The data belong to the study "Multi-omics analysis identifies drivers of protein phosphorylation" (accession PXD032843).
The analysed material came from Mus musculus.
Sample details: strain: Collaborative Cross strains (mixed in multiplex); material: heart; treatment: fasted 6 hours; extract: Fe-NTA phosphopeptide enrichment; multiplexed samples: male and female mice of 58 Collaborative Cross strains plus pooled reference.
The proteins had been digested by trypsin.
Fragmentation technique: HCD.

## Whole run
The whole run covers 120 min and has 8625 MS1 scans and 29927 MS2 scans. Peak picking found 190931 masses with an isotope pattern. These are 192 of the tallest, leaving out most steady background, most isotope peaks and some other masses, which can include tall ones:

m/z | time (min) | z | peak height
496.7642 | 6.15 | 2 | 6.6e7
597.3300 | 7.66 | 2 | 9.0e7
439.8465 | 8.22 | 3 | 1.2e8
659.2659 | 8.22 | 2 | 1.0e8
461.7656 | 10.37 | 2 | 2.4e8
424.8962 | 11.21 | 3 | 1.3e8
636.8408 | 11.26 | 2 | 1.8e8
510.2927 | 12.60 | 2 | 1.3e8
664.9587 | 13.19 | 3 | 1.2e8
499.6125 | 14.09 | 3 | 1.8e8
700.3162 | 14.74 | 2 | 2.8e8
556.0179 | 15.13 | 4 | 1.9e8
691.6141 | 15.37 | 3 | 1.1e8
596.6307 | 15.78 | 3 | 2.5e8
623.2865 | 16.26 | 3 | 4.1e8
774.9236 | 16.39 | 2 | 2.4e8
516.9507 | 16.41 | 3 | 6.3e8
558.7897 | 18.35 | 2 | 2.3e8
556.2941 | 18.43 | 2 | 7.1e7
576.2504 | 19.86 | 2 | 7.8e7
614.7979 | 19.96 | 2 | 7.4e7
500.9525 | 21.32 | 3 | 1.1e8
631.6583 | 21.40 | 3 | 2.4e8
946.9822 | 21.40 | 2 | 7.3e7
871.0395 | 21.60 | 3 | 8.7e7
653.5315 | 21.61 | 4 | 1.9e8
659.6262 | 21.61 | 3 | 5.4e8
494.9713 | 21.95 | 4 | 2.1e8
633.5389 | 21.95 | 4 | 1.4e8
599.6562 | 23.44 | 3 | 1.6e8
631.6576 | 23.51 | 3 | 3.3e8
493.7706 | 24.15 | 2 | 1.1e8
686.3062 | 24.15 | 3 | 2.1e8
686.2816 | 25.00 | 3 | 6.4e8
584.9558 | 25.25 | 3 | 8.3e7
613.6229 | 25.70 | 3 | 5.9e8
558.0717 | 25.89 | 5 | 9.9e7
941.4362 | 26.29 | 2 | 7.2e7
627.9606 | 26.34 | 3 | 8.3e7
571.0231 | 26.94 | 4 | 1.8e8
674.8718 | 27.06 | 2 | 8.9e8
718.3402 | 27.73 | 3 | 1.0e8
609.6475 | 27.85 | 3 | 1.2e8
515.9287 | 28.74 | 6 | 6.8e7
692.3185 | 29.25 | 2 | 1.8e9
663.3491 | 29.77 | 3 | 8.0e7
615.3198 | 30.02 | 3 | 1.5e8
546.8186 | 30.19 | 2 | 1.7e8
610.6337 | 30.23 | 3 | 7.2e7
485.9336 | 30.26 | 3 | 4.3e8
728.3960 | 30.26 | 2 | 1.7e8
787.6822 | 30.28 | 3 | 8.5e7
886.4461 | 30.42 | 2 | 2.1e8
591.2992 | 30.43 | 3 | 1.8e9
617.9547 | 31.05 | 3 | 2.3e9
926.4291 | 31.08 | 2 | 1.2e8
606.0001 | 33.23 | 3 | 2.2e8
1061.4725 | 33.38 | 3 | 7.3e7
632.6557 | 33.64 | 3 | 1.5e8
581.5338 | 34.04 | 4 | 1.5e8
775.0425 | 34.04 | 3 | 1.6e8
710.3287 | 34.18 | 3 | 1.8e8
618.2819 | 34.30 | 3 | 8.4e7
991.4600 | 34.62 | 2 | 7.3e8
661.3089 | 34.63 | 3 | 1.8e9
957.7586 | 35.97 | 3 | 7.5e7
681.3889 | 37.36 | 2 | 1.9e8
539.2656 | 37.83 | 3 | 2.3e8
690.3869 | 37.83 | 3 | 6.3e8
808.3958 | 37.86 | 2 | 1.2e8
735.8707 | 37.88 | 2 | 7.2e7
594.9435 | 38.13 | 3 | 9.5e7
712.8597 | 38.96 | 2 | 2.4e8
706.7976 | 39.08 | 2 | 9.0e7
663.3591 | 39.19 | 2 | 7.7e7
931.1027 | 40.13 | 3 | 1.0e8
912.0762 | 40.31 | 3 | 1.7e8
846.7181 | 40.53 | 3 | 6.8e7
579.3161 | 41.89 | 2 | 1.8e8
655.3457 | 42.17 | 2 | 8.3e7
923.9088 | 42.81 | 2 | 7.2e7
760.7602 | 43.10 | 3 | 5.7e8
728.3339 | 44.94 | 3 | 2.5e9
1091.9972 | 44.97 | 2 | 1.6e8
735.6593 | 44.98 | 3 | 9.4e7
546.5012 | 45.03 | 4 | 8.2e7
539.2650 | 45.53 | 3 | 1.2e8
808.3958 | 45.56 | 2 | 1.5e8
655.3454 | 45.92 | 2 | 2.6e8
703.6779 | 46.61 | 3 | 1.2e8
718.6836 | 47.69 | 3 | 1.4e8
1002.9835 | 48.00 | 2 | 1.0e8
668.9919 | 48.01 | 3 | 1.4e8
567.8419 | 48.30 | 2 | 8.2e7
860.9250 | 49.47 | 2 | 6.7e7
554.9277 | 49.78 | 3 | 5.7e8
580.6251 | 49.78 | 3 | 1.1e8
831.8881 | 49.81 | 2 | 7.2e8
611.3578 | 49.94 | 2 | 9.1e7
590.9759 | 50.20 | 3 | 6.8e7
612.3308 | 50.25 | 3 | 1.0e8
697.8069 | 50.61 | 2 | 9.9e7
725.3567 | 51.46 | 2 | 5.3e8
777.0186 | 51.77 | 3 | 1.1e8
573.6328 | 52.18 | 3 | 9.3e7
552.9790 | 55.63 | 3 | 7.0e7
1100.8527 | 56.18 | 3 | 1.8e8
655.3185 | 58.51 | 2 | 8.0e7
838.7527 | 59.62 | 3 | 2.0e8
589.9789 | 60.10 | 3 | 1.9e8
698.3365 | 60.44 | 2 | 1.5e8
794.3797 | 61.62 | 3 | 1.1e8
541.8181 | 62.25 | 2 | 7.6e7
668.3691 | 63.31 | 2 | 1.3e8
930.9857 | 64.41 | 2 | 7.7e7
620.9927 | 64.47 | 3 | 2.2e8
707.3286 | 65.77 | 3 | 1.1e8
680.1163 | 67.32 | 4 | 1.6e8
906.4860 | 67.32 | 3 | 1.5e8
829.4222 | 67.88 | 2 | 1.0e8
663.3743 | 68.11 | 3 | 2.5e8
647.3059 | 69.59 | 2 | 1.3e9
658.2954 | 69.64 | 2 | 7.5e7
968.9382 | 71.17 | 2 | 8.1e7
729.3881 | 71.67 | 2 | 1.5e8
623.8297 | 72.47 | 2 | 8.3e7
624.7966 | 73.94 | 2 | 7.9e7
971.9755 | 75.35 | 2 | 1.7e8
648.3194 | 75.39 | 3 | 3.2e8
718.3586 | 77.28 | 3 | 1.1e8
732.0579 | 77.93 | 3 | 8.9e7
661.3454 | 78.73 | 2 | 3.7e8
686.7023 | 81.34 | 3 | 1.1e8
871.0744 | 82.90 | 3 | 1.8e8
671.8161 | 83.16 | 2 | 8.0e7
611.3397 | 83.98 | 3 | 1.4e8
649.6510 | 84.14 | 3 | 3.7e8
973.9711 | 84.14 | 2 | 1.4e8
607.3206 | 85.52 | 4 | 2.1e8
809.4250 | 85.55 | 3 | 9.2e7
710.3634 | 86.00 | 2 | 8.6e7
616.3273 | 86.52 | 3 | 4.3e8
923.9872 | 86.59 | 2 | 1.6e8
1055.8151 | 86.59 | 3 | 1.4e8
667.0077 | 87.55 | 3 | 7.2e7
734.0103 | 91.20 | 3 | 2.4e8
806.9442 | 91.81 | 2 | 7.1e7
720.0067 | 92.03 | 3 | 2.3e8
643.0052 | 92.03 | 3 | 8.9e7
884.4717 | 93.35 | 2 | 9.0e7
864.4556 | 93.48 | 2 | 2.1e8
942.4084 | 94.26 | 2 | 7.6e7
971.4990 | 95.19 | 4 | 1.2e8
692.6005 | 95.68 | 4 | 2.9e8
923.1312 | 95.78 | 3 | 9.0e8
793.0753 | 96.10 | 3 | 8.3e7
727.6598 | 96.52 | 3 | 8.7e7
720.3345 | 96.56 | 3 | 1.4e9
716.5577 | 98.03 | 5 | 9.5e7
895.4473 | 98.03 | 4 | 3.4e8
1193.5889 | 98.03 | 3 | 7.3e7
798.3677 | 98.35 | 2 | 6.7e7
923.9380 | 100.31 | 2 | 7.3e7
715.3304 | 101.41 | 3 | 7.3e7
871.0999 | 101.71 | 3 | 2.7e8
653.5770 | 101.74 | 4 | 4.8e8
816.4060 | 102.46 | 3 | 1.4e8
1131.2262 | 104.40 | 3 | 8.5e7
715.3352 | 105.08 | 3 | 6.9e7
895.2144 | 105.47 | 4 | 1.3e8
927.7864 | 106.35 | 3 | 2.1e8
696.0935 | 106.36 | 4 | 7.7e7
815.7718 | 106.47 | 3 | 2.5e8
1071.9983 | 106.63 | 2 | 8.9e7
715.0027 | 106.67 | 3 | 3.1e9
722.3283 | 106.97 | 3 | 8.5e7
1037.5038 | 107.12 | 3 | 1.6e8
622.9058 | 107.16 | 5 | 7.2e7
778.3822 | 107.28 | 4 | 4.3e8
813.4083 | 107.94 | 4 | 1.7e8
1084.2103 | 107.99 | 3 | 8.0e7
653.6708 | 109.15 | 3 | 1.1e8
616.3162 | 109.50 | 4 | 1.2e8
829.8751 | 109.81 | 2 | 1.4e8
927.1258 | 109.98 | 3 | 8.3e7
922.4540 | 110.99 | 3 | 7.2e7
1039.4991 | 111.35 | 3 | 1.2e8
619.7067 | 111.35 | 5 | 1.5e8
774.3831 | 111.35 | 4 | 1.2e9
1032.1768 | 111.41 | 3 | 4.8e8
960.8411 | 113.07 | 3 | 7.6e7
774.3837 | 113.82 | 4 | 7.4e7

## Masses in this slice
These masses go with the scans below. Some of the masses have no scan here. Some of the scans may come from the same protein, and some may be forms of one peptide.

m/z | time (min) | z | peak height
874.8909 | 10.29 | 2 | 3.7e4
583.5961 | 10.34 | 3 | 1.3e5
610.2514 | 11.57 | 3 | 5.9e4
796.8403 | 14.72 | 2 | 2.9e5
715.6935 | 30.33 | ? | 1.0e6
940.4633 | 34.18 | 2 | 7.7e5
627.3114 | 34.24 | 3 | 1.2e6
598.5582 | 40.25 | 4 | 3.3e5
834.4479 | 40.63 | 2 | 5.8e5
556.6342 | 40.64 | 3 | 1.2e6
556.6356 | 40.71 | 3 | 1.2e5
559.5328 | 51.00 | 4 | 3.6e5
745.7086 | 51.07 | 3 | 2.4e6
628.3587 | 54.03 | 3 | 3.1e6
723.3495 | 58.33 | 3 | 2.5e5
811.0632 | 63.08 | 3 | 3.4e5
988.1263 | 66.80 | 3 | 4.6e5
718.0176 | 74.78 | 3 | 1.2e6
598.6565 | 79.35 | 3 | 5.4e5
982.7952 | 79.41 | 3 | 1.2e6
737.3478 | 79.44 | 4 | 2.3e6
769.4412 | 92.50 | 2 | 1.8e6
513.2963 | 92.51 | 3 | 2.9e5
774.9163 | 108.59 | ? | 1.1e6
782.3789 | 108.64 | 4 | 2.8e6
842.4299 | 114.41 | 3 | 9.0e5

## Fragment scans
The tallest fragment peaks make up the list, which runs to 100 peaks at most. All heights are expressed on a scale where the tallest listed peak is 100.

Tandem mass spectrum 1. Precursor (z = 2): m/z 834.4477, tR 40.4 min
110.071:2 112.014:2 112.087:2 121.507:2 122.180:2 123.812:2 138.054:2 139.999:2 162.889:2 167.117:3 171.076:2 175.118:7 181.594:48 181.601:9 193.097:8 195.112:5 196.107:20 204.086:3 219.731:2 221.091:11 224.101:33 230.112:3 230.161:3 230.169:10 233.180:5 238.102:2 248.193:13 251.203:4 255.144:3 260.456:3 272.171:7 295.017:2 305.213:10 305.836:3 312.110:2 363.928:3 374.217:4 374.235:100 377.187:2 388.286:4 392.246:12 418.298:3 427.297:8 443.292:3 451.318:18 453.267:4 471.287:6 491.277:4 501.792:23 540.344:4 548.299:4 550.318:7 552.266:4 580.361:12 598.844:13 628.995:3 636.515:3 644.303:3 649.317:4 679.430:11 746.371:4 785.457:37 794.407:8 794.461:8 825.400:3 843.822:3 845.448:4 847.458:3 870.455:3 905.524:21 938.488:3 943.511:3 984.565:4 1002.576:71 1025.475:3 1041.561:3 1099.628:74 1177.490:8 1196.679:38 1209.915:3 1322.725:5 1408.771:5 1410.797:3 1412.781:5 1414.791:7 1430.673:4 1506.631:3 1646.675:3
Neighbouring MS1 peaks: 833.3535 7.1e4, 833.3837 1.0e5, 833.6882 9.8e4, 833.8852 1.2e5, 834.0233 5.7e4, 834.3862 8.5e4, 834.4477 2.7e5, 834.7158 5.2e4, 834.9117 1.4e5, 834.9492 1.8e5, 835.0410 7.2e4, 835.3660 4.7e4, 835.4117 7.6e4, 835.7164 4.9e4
Candidates, best first:
1) (tmtpro)-S(ph)PPPPEVEK(tmtpro): secure
Ion assignments:
int. PP-CO 167.12
int. PP 195.11
cleaved tag 305.21
y1 451.32
y5 2+ 453.27
b2-H3PO4 471.29
y6 2+ 501.79
y7 2+ 550.32
int. PPEVE 552.27
y2 580.36
y8 2+ 598.84
int. PPPEVE 649.32
y3 679.43
parent-H3PO4 2+ 785.46
y5 905.52
y6-H2O 984.57
y6 1002.58
y7 1099.63
y8 1196.68

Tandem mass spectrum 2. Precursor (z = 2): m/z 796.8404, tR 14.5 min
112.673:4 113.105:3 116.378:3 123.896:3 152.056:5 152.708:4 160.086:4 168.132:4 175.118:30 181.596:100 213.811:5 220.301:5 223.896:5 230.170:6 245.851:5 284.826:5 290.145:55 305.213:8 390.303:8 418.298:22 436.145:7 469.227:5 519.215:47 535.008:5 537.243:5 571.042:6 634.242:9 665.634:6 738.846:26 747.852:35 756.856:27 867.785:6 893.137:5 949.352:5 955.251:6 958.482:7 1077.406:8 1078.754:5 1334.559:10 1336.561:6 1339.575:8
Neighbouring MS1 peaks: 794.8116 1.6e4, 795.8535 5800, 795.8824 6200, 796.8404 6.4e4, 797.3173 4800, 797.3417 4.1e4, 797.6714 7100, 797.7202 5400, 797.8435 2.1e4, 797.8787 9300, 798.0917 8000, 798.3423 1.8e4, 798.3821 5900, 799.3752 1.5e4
Candidates, best first:
1) (tmtpro)-LSS(ph)GTEDGGDDR: uncertain
2) (tmtpro)-LS(ph)SGTEDGGDDR: outside chance
3) (tmtpro)-LSSGT(ph)EDGGDDR: outside chance
Localization is not certain.
Ion assignments for the leading candidate:
y1 175.12
y2 290.15
cleaved tag 305.21
a1 390.30
b1 418.30
y5 519.22
y6 634.24
parent-H3PO4 2+ 747.85
y11-H3PO4 1077.41

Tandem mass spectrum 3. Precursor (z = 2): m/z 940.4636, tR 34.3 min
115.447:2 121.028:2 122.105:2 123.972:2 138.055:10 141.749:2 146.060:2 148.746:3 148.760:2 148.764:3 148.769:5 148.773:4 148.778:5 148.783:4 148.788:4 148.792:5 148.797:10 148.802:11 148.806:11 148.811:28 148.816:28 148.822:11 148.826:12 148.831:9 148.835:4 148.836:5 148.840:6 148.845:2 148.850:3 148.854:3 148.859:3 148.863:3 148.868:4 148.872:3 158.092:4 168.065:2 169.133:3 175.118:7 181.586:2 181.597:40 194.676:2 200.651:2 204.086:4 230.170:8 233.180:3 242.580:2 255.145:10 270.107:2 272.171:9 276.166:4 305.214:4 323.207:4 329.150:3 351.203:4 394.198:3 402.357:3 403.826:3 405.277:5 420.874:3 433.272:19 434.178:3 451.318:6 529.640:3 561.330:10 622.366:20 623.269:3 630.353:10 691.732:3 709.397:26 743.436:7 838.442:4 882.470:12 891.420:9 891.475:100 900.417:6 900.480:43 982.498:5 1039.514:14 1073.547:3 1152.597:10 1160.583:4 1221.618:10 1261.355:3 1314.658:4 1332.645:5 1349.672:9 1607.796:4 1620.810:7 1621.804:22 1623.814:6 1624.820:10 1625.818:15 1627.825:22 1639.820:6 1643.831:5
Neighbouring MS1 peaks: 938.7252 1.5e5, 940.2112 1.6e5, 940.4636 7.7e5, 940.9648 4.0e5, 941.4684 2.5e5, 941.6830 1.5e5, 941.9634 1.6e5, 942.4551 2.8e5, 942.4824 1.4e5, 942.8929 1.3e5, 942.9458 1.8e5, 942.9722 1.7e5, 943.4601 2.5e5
Candidates, best first:
1) (tmtpro)-QQS(ph)LGGSESPGPVPR: secure
Ion assignments:
y1-NH3 158.09
y1 175.12
y2-NH3 255.15
y2 272.17
cleaved tag 305.21
int. PGPV 351.20
a1 405.28
b1 433.27
b2 561.33
y6 622.37
b3-H3PO4 630.35
y7 709.40
b4-H3PO4 743.44
y8 838.44
parent-H3PO4 2+ 891.48
y10 982.50
y11 1039.51
b8-H3PO4 1073.55
y12 1152.60
b9-H3PO4 1160.58
y13-H3PO4 1221.62
b11-H3PO4 1314.66
y14-H3PO4 1349.67

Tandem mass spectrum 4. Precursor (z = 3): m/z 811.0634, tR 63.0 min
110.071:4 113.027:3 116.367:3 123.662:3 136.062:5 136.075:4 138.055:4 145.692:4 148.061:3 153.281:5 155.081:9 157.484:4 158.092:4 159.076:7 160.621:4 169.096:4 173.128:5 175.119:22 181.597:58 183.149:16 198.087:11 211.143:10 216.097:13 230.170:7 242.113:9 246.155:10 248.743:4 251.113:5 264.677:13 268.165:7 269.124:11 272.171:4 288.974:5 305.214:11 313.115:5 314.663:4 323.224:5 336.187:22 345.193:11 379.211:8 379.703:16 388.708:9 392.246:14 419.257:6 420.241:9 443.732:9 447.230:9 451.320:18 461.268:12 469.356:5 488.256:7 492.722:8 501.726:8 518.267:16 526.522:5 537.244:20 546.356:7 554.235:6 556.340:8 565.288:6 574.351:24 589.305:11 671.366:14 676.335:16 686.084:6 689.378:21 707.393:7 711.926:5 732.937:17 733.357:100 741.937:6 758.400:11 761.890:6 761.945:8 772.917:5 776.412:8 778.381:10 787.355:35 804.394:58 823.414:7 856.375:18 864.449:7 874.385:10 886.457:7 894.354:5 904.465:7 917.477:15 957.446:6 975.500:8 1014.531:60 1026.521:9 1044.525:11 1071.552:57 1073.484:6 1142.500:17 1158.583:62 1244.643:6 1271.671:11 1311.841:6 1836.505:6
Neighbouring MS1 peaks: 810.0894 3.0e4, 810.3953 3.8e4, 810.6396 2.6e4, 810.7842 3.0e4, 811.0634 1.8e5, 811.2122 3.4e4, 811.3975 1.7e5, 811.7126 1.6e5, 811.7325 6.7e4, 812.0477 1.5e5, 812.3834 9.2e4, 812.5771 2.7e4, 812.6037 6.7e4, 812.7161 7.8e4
Candidates, best first:
1) (tmtpro)-SS(ph)IDSQASLSGPLAGSAAGSGAR: secure
Ion assignments:
int. GP 155.08
y1-NH3 158.09
int. AS 159.08
y1 175.12
int. PL-CO 183.15
int. SQ-H2O 198.09
int. PL 211.14
int. SQ 216.10
int. SGP 242.11
y2 246.16
int. GPL 268.17
cleaved tag 305.21
b1 392.25
y5 447.23
b2-H3PO4 461.27
y6 518.27
b3-H3PO4 574.35
y7 589.31
y8 676.34
b4-H3PO4 689.38
y9 733.36
b5-H3PO4 776.41
b4 787.36
y10 804.39
b5-H2O 856.38
b5 874.39
b6-H3PO4 904.47
y11 917.48
b7-H3PO4 975.50
y12 1014.53
y13 1071.55
b7 1073.48
b8-H2O 1142.50
y14 1158.58
y15 1271.67

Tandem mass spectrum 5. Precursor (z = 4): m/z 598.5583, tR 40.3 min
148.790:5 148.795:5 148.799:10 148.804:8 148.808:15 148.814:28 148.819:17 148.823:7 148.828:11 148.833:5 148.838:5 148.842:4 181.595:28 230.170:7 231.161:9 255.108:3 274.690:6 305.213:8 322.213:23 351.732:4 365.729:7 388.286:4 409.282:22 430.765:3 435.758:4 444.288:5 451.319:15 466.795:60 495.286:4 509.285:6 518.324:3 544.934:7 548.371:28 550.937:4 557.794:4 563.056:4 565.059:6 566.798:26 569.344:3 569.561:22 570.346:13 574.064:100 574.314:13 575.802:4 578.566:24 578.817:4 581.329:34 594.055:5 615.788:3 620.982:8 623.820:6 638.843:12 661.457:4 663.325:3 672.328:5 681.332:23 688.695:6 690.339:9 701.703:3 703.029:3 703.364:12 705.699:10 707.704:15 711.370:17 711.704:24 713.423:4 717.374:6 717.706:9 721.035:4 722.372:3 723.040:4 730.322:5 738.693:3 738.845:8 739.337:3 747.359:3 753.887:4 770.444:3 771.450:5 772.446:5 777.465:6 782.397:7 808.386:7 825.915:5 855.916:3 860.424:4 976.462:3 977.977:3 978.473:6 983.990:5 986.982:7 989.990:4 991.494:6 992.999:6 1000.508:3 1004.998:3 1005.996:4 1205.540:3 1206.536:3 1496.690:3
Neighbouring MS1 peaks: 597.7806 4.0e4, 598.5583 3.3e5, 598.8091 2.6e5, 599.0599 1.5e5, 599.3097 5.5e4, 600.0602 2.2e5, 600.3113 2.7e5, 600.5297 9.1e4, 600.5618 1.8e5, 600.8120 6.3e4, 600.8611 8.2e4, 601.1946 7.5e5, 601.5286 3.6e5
Candidates, best first:
1) (tmtpro)-RLS(ph)SGTEDGGDDRLPK(tmtpro): probable
Ion assignments:
b1 2+ 231.16
y2 2+ 274.69
cleaved tag 305.21
b3-H3PO4 2+ 322.21
b4-H3PO4 2+ 365.73
y4 2+ 409.28
y1 451.32
y5 2+ 466.80
b7-H3PO4 2+ 509.29
y2 548.37
b8-H3PO4 2+ 566.80
parent-H3PO4 4+ 574.06
parent-H3PO4 4+ 13C 574.31
y8 2+ 581.33
parent-H2O 4+ 594.06
b8 2+ 615.79
b10-H3PO4 2+ 623.82
y9 2+ 638.84
y3 661.46
b11-H3PO4 2+ 681.33
y10 2+ 703.36
b11 2+ 730.32
b12-H3PO4 2+ 738.85
y11 2+ 753.89
y12 2+ 782.40
y13 2+ 825.92
y14-H3PO4 2+ 860.42

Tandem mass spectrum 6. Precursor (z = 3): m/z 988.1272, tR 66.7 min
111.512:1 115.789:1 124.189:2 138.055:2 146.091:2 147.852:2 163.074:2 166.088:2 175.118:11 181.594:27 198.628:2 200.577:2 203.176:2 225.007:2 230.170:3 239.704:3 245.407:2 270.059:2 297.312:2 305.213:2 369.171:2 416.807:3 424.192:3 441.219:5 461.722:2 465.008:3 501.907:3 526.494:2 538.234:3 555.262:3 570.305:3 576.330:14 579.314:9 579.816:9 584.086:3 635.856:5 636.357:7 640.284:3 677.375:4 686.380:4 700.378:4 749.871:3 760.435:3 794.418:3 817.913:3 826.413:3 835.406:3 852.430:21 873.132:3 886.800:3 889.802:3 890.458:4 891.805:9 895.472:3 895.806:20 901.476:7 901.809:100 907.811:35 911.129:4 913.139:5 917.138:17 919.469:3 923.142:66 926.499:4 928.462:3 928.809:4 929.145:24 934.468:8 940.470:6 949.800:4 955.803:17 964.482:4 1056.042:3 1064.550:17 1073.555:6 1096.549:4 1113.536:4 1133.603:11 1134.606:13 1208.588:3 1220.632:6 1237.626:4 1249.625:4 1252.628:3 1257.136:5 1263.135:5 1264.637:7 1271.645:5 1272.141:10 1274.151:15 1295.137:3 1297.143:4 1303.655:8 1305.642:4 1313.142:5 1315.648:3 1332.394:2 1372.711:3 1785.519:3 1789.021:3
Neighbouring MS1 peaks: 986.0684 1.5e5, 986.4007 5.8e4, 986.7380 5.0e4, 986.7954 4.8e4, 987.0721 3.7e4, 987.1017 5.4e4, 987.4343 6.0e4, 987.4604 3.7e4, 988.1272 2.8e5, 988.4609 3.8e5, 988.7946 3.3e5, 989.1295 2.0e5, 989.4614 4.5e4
Candidates, best first:
1) (tmtpro)-GVDTVS(ph)RS(ph)SLEM(ox)SPLAPVTNHER: outside chance
2) (tmtpro)-GVDTVS(ph)RSS(ph)LEM(ox)SPLAPVTNHER: outside chance
3) (tmtpro)-GVDTVSRS(ph)S(ph)LEM(ox)SPLAPVTNHER: outside chance
Localization is not certain.
Ion assignments for the leading candidate:
y1 175.12
cleaved tag 305.21
y3-NH3 424.19
y3 441.22
y4-NH3 538.23
y4 555.26
b3 576.33
b4 677.38
y7-NH3 835.41
y7 852.43
y10 1133.60
y10 13C 1134.61
y11 1220.63

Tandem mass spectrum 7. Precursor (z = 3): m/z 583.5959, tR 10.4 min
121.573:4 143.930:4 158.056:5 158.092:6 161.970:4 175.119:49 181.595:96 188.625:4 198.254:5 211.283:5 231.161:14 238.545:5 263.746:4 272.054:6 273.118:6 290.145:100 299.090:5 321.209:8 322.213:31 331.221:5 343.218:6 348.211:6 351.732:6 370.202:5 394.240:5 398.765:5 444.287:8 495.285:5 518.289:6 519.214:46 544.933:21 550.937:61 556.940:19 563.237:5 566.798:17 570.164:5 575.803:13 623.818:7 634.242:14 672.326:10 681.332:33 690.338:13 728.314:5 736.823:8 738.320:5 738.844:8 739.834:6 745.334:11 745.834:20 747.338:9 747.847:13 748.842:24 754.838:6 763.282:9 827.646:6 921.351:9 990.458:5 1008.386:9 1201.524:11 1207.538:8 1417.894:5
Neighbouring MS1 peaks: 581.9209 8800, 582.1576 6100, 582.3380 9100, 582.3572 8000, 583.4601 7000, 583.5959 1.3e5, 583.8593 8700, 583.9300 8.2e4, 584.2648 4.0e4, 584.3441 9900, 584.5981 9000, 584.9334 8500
Candidates, best first:
1) (tmtpro)-RLS(ph)SGTEDGGDDR: probable
Ion assignments:
y1-NH3 158.09
y1 175.12
b1 2+ 231.16
y2-NH3 273.12
y2 290.15
b3-H3PO4 2+ 322.21
b5-H3PO4 2+ 394.24
y5 519.21
parent-H3PO4 3+ 550.94
b8-H3PO4 2+ 566.80
b10-H3PO4 2+ 623.82
y6 634.24
b11-H3PO4 2+ 681.33
b12-H3PO4 2+ 738.84
y7 763.28
y9 921.35
y10 1008.39

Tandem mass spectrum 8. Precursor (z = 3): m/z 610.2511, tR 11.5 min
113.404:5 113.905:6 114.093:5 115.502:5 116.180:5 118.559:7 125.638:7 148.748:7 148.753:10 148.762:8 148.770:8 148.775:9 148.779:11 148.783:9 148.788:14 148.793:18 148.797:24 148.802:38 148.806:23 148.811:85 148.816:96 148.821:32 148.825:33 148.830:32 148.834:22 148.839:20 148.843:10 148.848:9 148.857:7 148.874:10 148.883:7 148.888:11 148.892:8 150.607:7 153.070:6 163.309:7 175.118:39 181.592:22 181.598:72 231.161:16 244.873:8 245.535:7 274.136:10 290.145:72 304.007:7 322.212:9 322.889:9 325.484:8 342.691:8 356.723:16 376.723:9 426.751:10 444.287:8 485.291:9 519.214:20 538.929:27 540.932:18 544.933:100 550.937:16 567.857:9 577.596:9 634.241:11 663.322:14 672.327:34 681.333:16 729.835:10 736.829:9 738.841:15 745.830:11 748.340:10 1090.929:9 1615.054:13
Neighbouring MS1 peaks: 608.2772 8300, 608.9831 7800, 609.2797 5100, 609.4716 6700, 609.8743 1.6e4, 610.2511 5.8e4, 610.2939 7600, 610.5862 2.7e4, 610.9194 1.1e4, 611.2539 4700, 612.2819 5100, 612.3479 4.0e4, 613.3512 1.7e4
Against scan 7, the neutral mass is about 79.97 Da heavier. Recurring here: scan 7's b1 2+, y1, y2, y5 and y6.
Candidates, best first:
1) (tmtpro)-RLS(ph)S(ph)GTEDGGDDR: uncertain
2) (tmtpro)-RLS(ph)SGT(ph)EDGGDDR: outside chance
3) (tmtpro)-RLSS(ph)GT(ph)EDGGDDR: outside chance
Localization is not certain.
Ion assignments for the leading candidate:
y1 175.12
b1 2+ 231.16
y2 290.15
b3-H3PO4 2+ 322.21
y5 519.21
parent-H3PO4 3+ 577.60
y6 634.24

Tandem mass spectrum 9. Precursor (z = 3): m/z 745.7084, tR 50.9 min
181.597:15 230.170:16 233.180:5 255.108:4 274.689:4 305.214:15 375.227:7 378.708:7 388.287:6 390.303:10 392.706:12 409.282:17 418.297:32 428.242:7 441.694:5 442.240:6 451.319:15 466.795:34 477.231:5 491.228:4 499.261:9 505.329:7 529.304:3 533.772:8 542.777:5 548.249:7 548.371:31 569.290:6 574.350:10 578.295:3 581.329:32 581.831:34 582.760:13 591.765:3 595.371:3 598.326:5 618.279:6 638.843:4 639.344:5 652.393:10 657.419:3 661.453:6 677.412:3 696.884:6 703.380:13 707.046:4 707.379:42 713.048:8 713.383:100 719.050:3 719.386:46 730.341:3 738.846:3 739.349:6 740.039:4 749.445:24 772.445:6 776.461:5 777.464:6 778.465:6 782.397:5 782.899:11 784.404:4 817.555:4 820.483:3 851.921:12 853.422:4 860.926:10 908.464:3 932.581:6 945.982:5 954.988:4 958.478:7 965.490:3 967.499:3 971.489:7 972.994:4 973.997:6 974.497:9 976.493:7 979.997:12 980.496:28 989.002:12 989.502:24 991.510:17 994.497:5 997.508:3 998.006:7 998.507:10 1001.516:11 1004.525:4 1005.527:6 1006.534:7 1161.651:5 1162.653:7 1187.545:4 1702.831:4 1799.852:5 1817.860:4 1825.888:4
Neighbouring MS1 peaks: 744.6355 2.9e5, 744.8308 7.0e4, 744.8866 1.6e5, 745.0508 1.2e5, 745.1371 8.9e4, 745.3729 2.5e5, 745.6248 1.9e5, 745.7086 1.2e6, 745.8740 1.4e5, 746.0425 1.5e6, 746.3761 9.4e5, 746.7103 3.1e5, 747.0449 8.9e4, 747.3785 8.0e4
Relative to scan 5, this peptide measures about 156.10 Da lighter. Recurring here: scan 5's y2, y2 2+, y3, y4 2+, y5 2+, y8 2+, y9 2+ and y12 2+.
Candidates, best first:
1) (tmtpro)-LSS(ph)GTEDGGDDRLPK(tmtpro): probable
Ion assignments:
y2 2+ 274.69
cleaved tag 305.21
a1 390.30
y4 2+ 409.28
b1 418.30
y1 451.32
y5 2+ 466.80
b2 505.33
y2 548.37
b3-H3PO4 574.35
y8 2+ 581.33
y8 2+ 13C 581.83
y9 2+ 638.84
y9 2+ 13C 639.34
y3 661.45
parent-H3PO4 3+ 713.05
b12-H3PO4 2+ 738.85
parent-NH3 3+ 740.04
y12 2+ 782.40
y4 817.56
y5 932.58
b7-H3PO4 976.49
y8 1161.65
y8 13C 1162.65

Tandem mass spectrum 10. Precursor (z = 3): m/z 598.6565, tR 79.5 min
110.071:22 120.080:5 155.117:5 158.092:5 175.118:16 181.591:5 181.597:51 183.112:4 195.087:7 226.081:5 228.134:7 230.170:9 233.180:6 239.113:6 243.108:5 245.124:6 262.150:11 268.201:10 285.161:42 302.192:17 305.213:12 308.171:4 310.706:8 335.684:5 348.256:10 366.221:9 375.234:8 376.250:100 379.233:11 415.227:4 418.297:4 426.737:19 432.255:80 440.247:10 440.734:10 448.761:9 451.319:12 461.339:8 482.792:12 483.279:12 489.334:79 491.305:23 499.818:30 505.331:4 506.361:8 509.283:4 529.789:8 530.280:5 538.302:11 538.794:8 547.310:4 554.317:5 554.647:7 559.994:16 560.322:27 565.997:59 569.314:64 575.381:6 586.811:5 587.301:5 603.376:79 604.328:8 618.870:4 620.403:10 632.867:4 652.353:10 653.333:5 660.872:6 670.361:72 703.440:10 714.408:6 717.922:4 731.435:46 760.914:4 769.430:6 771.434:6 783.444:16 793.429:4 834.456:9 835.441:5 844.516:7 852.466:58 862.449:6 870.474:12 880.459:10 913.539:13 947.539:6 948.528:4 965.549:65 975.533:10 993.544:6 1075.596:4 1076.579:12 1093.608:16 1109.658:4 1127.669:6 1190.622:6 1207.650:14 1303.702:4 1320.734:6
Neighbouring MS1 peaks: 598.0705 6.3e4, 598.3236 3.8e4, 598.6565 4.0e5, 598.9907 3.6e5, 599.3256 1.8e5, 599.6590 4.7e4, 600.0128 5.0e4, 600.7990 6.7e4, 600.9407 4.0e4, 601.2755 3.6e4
Candidates, best first:
1) (tmtpro)-ALNQLS(ph)LTHGLSR: secure
Ion assignments:
imm. H 110.07
y1-NH3 158.09
y1 175.12
int. HG 195.09
int. LN 228.13
int. TH 239.11
int. NQ 243.11
y2-NH3 245.12
y2 262.15
y5 2+ 285.16
cleaved tag 305.21
int. HGL 308.17
y6 2+ 335.68
a1 348.26
y3 375.23
b1 376.25
y4-NH3 415.23
y8-H3PO4 2+ 426.74
y4 432.26
a2 461.34
y9-H3PO4 2+ 483.28
b2 489.33
y10-H3PO4 2+ 547.31
parent-H3PO4 3+ 566.00
y5 569.31
a3 575.38
b3 603.38
y11-H3PO4 2+ 604.33
b9-H3PO4 2+ 632.87
y6-H2O 652.35
y6-NH3 653.33
y12-H3PO4 2+ 660.87
y6 670.36
a4 703.44
b4-NH3 714.41
b11-H3PO4 2+ 717.92
b4 731.44
y7 783.44
b5 844.52
y8-H3PO4 852.47
b6-H3PO4 913.54
y9-H3PO4 965.55
y10-H3PO4 1093.61
b8-H3PO4 1127.67
y12-H3PO4 1320.73

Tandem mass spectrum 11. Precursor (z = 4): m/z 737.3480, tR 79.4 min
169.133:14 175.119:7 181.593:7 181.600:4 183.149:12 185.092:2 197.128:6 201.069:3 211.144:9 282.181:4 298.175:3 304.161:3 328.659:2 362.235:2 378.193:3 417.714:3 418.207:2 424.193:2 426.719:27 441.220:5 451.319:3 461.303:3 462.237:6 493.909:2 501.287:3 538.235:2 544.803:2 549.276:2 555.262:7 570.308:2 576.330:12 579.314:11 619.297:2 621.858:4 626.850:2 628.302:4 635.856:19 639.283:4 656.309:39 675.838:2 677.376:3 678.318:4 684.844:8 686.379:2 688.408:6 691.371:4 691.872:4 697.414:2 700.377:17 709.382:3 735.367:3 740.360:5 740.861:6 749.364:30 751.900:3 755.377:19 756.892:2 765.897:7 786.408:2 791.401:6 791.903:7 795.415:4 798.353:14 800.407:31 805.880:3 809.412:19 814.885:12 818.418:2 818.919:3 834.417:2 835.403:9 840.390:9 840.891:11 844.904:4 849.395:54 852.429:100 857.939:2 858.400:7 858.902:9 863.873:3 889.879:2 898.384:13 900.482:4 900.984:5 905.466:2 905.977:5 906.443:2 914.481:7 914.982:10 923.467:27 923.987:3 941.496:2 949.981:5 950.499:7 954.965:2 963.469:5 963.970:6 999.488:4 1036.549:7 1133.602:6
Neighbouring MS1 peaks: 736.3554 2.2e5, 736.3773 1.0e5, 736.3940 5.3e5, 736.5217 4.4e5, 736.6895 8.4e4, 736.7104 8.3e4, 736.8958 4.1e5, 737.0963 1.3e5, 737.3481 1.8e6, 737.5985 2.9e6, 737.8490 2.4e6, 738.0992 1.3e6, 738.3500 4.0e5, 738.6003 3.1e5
Candidates, best first:
1) (tmtpro)-GVDTVS(ph)RSS(ph)LEMSPLAPVTNHER: uncertain
2) (tmtpro)-GVDTVS(ph)RS(ph)SLEMSPLAPVTNHER: outside chance
3) (tmtpro)-GVDTVSRS(ph)S(ph)LEMSPLAPVTNHER: outside chance
Localization is not certain.
Ion assignments for the leading candidate:
int. PV-CO 169.13
y1 175.12
int. PL-CO 183.15
int. SP 185.09
int. PV 197.13
int. PL 211.14
int. PLA 282.18
int. SPL 298.18
y2 304.16
y5 2+ 328.66
b1 362.24
y6 2+ 378.19
y7-H2O 2+ 417.71
y7-NH3 2+ 418.21
y3-NH3 424.19
y7 2+ 426.72
y3 441.22
b2 461.30
y8 2+ 462.24
b7-H3PO4 2+ 501.29
y4-NH3 538.24
b8-H3PO4 2+ 544.80
int. PVTNH 549.28
y4 555.26
b3 576.33
b9-H3PO4 2+ 628.30
y5-NH3 639.28
y5 656.31
b4 677.38
int. PVTNHE 678.32
b10-H3PO4 2+ 684.84
y13 2+ 740.86
b11-H3PO4 2+ 749.36
y6 755.38
b11 2+ 798.35
b12-H3PO4 2+ 814.89
y7-H2O 834.42
y7-NH3 835.40
y7 852.43
b13-H3PO4 2+ 858.40
b13-H3PO4 2+ 13C 858.90
b12 2+ 863.87
b13-H2O 2+ 898.38
y8-NH3 906.44
y8 923.47
b15-H3PO4 2+ 963.47
b15-H3PO4 2+ 13C 963.97
y9 1036.55
y10 1133.60

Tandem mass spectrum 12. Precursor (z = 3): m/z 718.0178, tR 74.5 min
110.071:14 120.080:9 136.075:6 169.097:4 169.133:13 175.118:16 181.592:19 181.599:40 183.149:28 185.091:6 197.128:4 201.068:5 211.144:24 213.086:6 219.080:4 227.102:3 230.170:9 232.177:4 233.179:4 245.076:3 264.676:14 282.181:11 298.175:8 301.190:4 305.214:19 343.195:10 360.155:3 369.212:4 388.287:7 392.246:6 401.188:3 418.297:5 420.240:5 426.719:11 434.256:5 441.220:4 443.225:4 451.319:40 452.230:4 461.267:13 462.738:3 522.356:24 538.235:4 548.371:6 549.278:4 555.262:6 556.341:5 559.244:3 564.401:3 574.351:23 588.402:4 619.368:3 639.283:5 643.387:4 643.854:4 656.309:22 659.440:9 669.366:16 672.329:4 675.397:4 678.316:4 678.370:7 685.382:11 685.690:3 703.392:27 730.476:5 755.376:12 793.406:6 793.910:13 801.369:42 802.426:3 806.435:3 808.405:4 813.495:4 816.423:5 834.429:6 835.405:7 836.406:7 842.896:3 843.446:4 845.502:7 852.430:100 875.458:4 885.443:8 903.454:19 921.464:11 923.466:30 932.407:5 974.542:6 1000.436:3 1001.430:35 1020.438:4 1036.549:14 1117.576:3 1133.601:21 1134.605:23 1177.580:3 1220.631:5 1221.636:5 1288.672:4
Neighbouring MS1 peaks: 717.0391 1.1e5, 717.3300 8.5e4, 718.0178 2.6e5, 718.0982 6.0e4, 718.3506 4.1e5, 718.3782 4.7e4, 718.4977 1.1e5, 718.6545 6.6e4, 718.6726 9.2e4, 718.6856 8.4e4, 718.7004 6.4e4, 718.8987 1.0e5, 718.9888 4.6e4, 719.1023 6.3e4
Candidates, best first:
1) (tmtpro)-SS(ph)LEMSPLAPVTNHER: probable
Ion assignments:
imm. H 110.07
int. AP 169.10
int. PV-CO 169.13
y1 175.12
int. PL-CO 183.15
int. SP 185.09
int. PV 197.13
int. MS-H2O 201.07
int. PL 211.14
int. MS 219.08
int. PLA 282.18
int. SPL 298.18
cleaved tag 305.21
int. SPLA 369.21
b1 392.25
y7 2+ 426.72
y3 441.22
b2-H3PO4 461.27
y4-NH3 538.24
int. PVTNH 549.28
y4 555.26
b2 559.24
b3-H3PO4 574.35
y5-NH3 639.28
y5 656.31
b3 672.33
int. PVTNHE 678.32
b4-H3PO4 703.39
y6 755.38
b4 801.37
b5-H3PO4 834.43
y7-NH3 835.41
y7-NH3 13C 836.41
y7 852.43
b6-H3PO4 921.46
y8 923.47
b5 932.41
b6-H2O 1001.43
y9 1036.55
y10 1133.60
y10 13C 1134.61
y11 1220.63
y11 13C 1221.64

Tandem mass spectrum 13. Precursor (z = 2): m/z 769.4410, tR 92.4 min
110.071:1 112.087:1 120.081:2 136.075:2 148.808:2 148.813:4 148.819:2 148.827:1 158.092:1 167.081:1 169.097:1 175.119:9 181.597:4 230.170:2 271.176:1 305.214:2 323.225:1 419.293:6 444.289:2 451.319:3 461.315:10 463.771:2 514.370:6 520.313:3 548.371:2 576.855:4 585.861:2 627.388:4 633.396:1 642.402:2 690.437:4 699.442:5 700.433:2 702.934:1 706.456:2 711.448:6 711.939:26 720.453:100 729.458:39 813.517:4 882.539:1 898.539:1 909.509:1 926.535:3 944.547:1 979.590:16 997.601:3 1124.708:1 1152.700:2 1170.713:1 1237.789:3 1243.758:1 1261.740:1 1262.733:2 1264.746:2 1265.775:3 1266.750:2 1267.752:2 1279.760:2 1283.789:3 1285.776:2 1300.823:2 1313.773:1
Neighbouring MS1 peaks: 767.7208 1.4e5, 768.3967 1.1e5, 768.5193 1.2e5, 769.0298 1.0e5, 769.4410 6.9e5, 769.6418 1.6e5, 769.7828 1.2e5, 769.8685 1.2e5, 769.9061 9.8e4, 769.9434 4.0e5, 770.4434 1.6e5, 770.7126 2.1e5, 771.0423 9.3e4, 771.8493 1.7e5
Candidates, best first:
1) (tmtpro)-RPS(ph)LGELLLR: secure
Ion assignments:
imm. R-NH3 112.09
y1-NH3 158.09
y1 175.12
y2-NH3 271.18
cleaved tag 305.21
b1 461.32
b6-H3PO4 2+ 463.77
y4 514.37
b7-H3PO4 2+ 520.31
b8-H3PO4 2+ 576.86
b3-H3PO4 627.39
b9-H3PO4 2+ 633.40
y6 700.43
parent-H3PO4 2+ 720.45
y7 813.52
y8-H3PO4 882.54
b6-H3PO4 926.54
y9-H3PO4 979.59
b8-H3PO4 1152.70

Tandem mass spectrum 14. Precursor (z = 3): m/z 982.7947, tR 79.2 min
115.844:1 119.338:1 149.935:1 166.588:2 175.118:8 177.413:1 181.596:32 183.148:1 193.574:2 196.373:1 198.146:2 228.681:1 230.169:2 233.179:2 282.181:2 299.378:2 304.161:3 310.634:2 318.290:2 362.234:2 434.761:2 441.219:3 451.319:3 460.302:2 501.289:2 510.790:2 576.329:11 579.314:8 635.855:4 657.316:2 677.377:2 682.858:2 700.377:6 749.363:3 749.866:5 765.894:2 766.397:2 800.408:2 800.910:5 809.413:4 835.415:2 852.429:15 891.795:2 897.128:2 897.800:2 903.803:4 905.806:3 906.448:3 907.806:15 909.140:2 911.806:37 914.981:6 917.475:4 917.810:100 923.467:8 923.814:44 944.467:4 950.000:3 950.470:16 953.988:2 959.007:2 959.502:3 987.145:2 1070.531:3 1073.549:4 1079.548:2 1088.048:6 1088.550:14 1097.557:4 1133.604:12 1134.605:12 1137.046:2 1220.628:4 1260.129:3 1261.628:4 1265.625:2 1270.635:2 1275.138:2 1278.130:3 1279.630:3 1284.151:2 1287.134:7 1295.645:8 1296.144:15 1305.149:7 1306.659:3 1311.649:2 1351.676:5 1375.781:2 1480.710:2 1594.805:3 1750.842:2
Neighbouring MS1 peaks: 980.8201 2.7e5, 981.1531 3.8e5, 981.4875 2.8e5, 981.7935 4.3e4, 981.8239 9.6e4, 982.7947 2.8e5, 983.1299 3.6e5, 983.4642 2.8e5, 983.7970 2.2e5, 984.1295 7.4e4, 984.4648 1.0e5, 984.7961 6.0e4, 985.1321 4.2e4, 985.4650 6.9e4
Candidates, best first:
1) (tmtpro)-GVDTVS(ph)RS(ph)SLEMSPLAPVTNHER: uncertain
2) (tmtpro)-GVDTVS(ph)RSS(ph)LEMSPLAPVTNHER: uncertain
3) (tmtpro)-GVDTVSRS(ph)S(ph)LEMSPLAPVTNHER: outside chance
Localization is not certain.
Ion assignments for the leading candidate:
y1 175.12
y2 304.16
b1 362.23
y3 441.22
b7-H3PO4 2+ 501.29
b3 576.33
b4 677.38
b11-H3PO4 2+ 749.36
y7 852.43
y8-NH3 906.45
y8 923.47
y10 1133.60
y10 13C 1134.61
y11 1220.63
y12 1351.68
y13 1480.71

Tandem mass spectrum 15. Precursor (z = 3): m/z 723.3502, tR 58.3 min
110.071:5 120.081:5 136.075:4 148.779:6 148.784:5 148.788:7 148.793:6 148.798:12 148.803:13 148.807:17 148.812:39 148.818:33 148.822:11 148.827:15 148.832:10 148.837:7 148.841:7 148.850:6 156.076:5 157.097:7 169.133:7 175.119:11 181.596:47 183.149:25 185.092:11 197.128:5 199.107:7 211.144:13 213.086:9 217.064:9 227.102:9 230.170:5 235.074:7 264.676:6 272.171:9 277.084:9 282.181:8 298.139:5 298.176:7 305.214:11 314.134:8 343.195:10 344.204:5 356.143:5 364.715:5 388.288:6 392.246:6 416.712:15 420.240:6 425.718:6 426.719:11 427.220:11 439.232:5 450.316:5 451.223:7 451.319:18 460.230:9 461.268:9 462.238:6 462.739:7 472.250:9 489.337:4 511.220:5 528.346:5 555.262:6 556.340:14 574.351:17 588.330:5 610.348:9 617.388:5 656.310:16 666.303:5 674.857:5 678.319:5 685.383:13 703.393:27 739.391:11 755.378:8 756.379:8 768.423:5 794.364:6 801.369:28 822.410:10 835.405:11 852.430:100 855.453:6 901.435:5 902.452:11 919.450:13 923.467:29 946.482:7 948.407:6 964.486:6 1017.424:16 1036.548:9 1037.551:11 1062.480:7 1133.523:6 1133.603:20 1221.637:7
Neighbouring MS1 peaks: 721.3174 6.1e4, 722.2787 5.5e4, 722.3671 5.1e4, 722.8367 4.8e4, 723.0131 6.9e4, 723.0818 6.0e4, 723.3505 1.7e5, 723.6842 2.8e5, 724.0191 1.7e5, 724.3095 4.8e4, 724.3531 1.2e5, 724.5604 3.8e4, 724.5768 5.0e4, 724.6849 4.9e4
Relative to scan 12, this peptide measures about 16.00 Da heavier. Recurring here: scan 12's y4, y5, y6, y7, y7 2+, y8, y9 and y10. Shifted by that mass: that scan's b5 to 948.41.
Candidates, best first:
1) (tmtpro)-SS(ph)LEM(ox)SPLAPVTNHER: probable
Ion assignments:
imm. H 110.07
y1 175.12
int. PLA 282.18
int. SPL 298.18
cleaved tag 305.21
b1 392.25
y7 2+ 426.72
y7 2+ 13C 427.22
b2-H3PO4 461.27
y8 2+ 462.24
y4 555.26
b3-H3PO4 574.35
y5 656.31
int. PVTNHE 678.32
b4-H3PO4 703.39
y6 755.38
b4 801.37
y7-NH3 835.41
y7 852.43
y8 923.47
b5 948.41
b6-H2O 1017.42
y9 1036.55
y9 13C 1037.55
y10 1133.60

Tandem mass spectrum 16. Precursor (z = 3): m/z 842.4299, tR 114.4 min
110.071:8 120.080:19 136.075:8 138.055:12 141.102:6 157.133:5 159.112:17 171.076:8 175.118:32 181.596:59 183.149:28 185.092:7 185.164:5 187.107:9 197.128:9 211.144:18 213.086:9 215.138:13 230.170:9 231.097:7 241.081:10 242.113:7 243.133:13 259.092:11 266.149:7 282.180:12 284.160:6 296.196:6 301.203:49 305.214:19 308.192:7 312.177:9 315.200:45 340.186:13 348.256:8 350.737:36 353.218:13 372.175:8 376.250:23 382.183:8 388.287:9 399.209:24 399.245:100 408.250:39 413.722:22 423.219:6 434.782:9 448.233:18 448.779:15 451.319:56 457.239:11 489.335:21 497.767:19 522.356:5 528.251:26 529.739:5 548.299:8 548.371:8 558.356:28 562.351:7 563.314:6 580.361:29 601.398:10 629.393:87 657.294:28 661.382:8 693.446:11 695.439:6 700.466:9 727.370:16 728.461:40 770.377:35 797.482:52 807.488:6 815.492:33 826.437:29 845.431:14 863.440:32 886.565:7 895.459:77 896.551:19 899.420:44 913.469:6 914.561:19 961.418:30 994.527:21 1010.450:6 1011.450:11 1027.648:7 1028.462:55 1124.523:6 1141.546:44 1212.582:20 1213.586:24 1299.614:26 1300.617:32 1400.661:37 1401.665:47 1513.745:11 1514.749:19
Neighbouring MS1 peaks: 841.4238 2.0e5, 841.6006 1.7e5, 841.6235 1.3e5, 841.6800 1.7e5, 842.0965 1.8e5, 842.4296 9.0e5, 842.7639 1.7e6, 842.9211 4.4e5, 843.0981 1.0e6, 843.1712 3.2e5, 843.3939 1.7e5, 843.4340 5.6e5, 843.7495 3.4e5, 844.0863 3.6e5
Candidates, best first:
1) (tmtpro)-ALS(ph)AVSVLTSALEELEESHR: secure
Ion assignments:
imm. H 110.07
int. VS-CO 159.11
y1 175.12
int. VS 187.11
int. LT-H2O 197.13
int. LT 215.14
int. EE-CO 231.10
int. EE-H2O 241.08
int. LE 243.13
int. EE 259.09
cleaved tag 305.21
y2 312.18
a1 348.26
int. LEE 372.18
b1 376.25
y3-NH3 382.18
y3 399.21
b2 489.34
y4 528.25
b3-H3PO4 558.36
b4-H3PO4 629.39
y5 657.29
b4 727.37
b5-H3PO4 728.46
y6 770.38
b6-H3PO4 815.49
b5 826.44
b6-H2O 895.46
y7 899.42
b6 913.47
b7-H3PO4 914.56
b7-H2O 994.53
y8-H2O 1010.45
b8-H3PO4 1027.65
y8 1028.46
y9-NH3 1124.52
y9 1141.55
y10 1212.58
y10 13C 1213.59
y11 1299.61
y11 13C 1300.62
y12 1400.66
y12 13C 1401.67
y13 1513.75
y13 13C 1514.75

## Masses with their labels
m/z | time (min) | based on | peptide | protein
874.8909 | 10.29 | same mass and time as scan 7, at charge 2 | (tmtpro)-RLS(ph)SGTEDGGDDR | Scn5a
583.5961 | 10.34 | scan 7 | (tmtpro)-RLS(ph)SGTEDGGDDR | Scn5a
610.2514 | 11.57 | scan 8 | (tmtpro)-RLS(ph)S(ph)GTEDGGDDR (site uncertain) | Scn5a
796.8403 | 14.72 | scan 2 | (tmtpro)-LSS(ph)GTEDGGDDR (site uncertain) | Scn5a
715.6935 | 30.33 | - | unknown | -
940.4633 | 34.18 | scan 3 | (tmtpro)-QQS(ph)LGGSESPGPVPR | Fhip1b
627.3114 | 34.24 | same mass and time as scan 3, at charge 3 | (tmtpro)-QQS(ph)LGGSESPGPVPR | Fhip1b
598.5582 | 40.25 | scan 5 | (tmtpro)-RLS(ph)SGTEDGGDDRLPK(tmtpro) | Scn5a
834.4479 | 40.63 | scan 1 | (tmtpro)-S(ph)PPPPEVEK(tmtpro) | Scn5a
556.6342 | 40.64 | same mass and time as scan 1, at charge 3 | (tmtpro)-S(ph)PPPPEVEK(tmtpro) | Scn5a
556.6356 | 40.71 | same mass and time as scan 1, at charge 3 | (tmtpro)-S(ph)PPPPEVEK(tmtpro) | Scn5a
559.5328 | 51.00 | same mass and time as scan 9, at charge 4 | (tmtpro)-LSS(ph)GTEDGGDDRLPK(tmtpro) | Scn5a
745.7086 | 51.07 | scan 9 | (tmtpro)-LSS(ph)GTEDGGDDRLPK(tmtpro) | Scn5a
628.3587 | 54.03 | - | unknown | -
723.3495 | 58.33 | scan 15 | (tmtpro)-SS(ph)LEM(ox)SPLAPVTNHER | Scn5a
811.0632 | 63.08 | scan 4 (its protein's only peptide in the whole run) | (tmtpro)-SS(ph)IDSQASLSGPLAGSAAGSGAR | Ccdc85c (rests on one peptide)
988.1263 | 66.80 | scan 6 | (tmtpro)-GVDTVS(ph)RS(ph)SLEM(ox)SPLAPVTNHER (only a guess) | Scn5a, if the peptide is right
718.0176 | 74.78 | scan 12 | (tmtpro)-SS(ph)LEMSPLAPVTNHER | Scn5a
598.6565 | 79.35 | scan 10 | (tmtpro)-ALNQLS(ph)LTHGLSR | Scn5a
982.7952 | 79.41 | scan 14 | (tmtpro)-GVDTVS(ph)RS(ph)SLEMSPLAPVTNHER (site uncertain) | Scn5a
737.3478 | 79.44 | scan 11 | (tmtpro)-GVDTVS(ph)RSS(ph)LEMSPLAPVTNHER (site uncertain) | Scn5a
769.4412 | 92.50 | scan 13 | (tmtpro)-RPS(ph)LGELLLR | Fhip1b
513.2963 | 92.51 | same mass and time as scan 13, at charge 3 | (tmtpro)-RPS(ph)LGELLLR | Fhip1b
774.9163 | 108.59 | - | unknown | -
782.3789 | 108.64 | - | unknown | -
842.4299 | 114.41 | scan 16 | (tmtpro)-ALS(ph)AVSVLTSALEELEESHR | Scn5a

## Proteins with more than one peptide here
- Scans 1, 2, 5, 7, 8, 9, 10, 11, 12, 14, 15 and 16: 9 peptides of Sodium channel protein type 5 subunit alpha (Scn5a, Q9JJV9). These scans cover residues 452-474, 481-496, 505-517, 662-681 and 1012-1020 of its 2019 residues. Scan 6 may belong here too.
- Scans 3 and 13: 2 peptides of FHF complex subunit HOOK-interacting protein 1B (Fhip1b, Q3U2I3). These scans cover residues 508-522 and 861-870 of its 975 residues.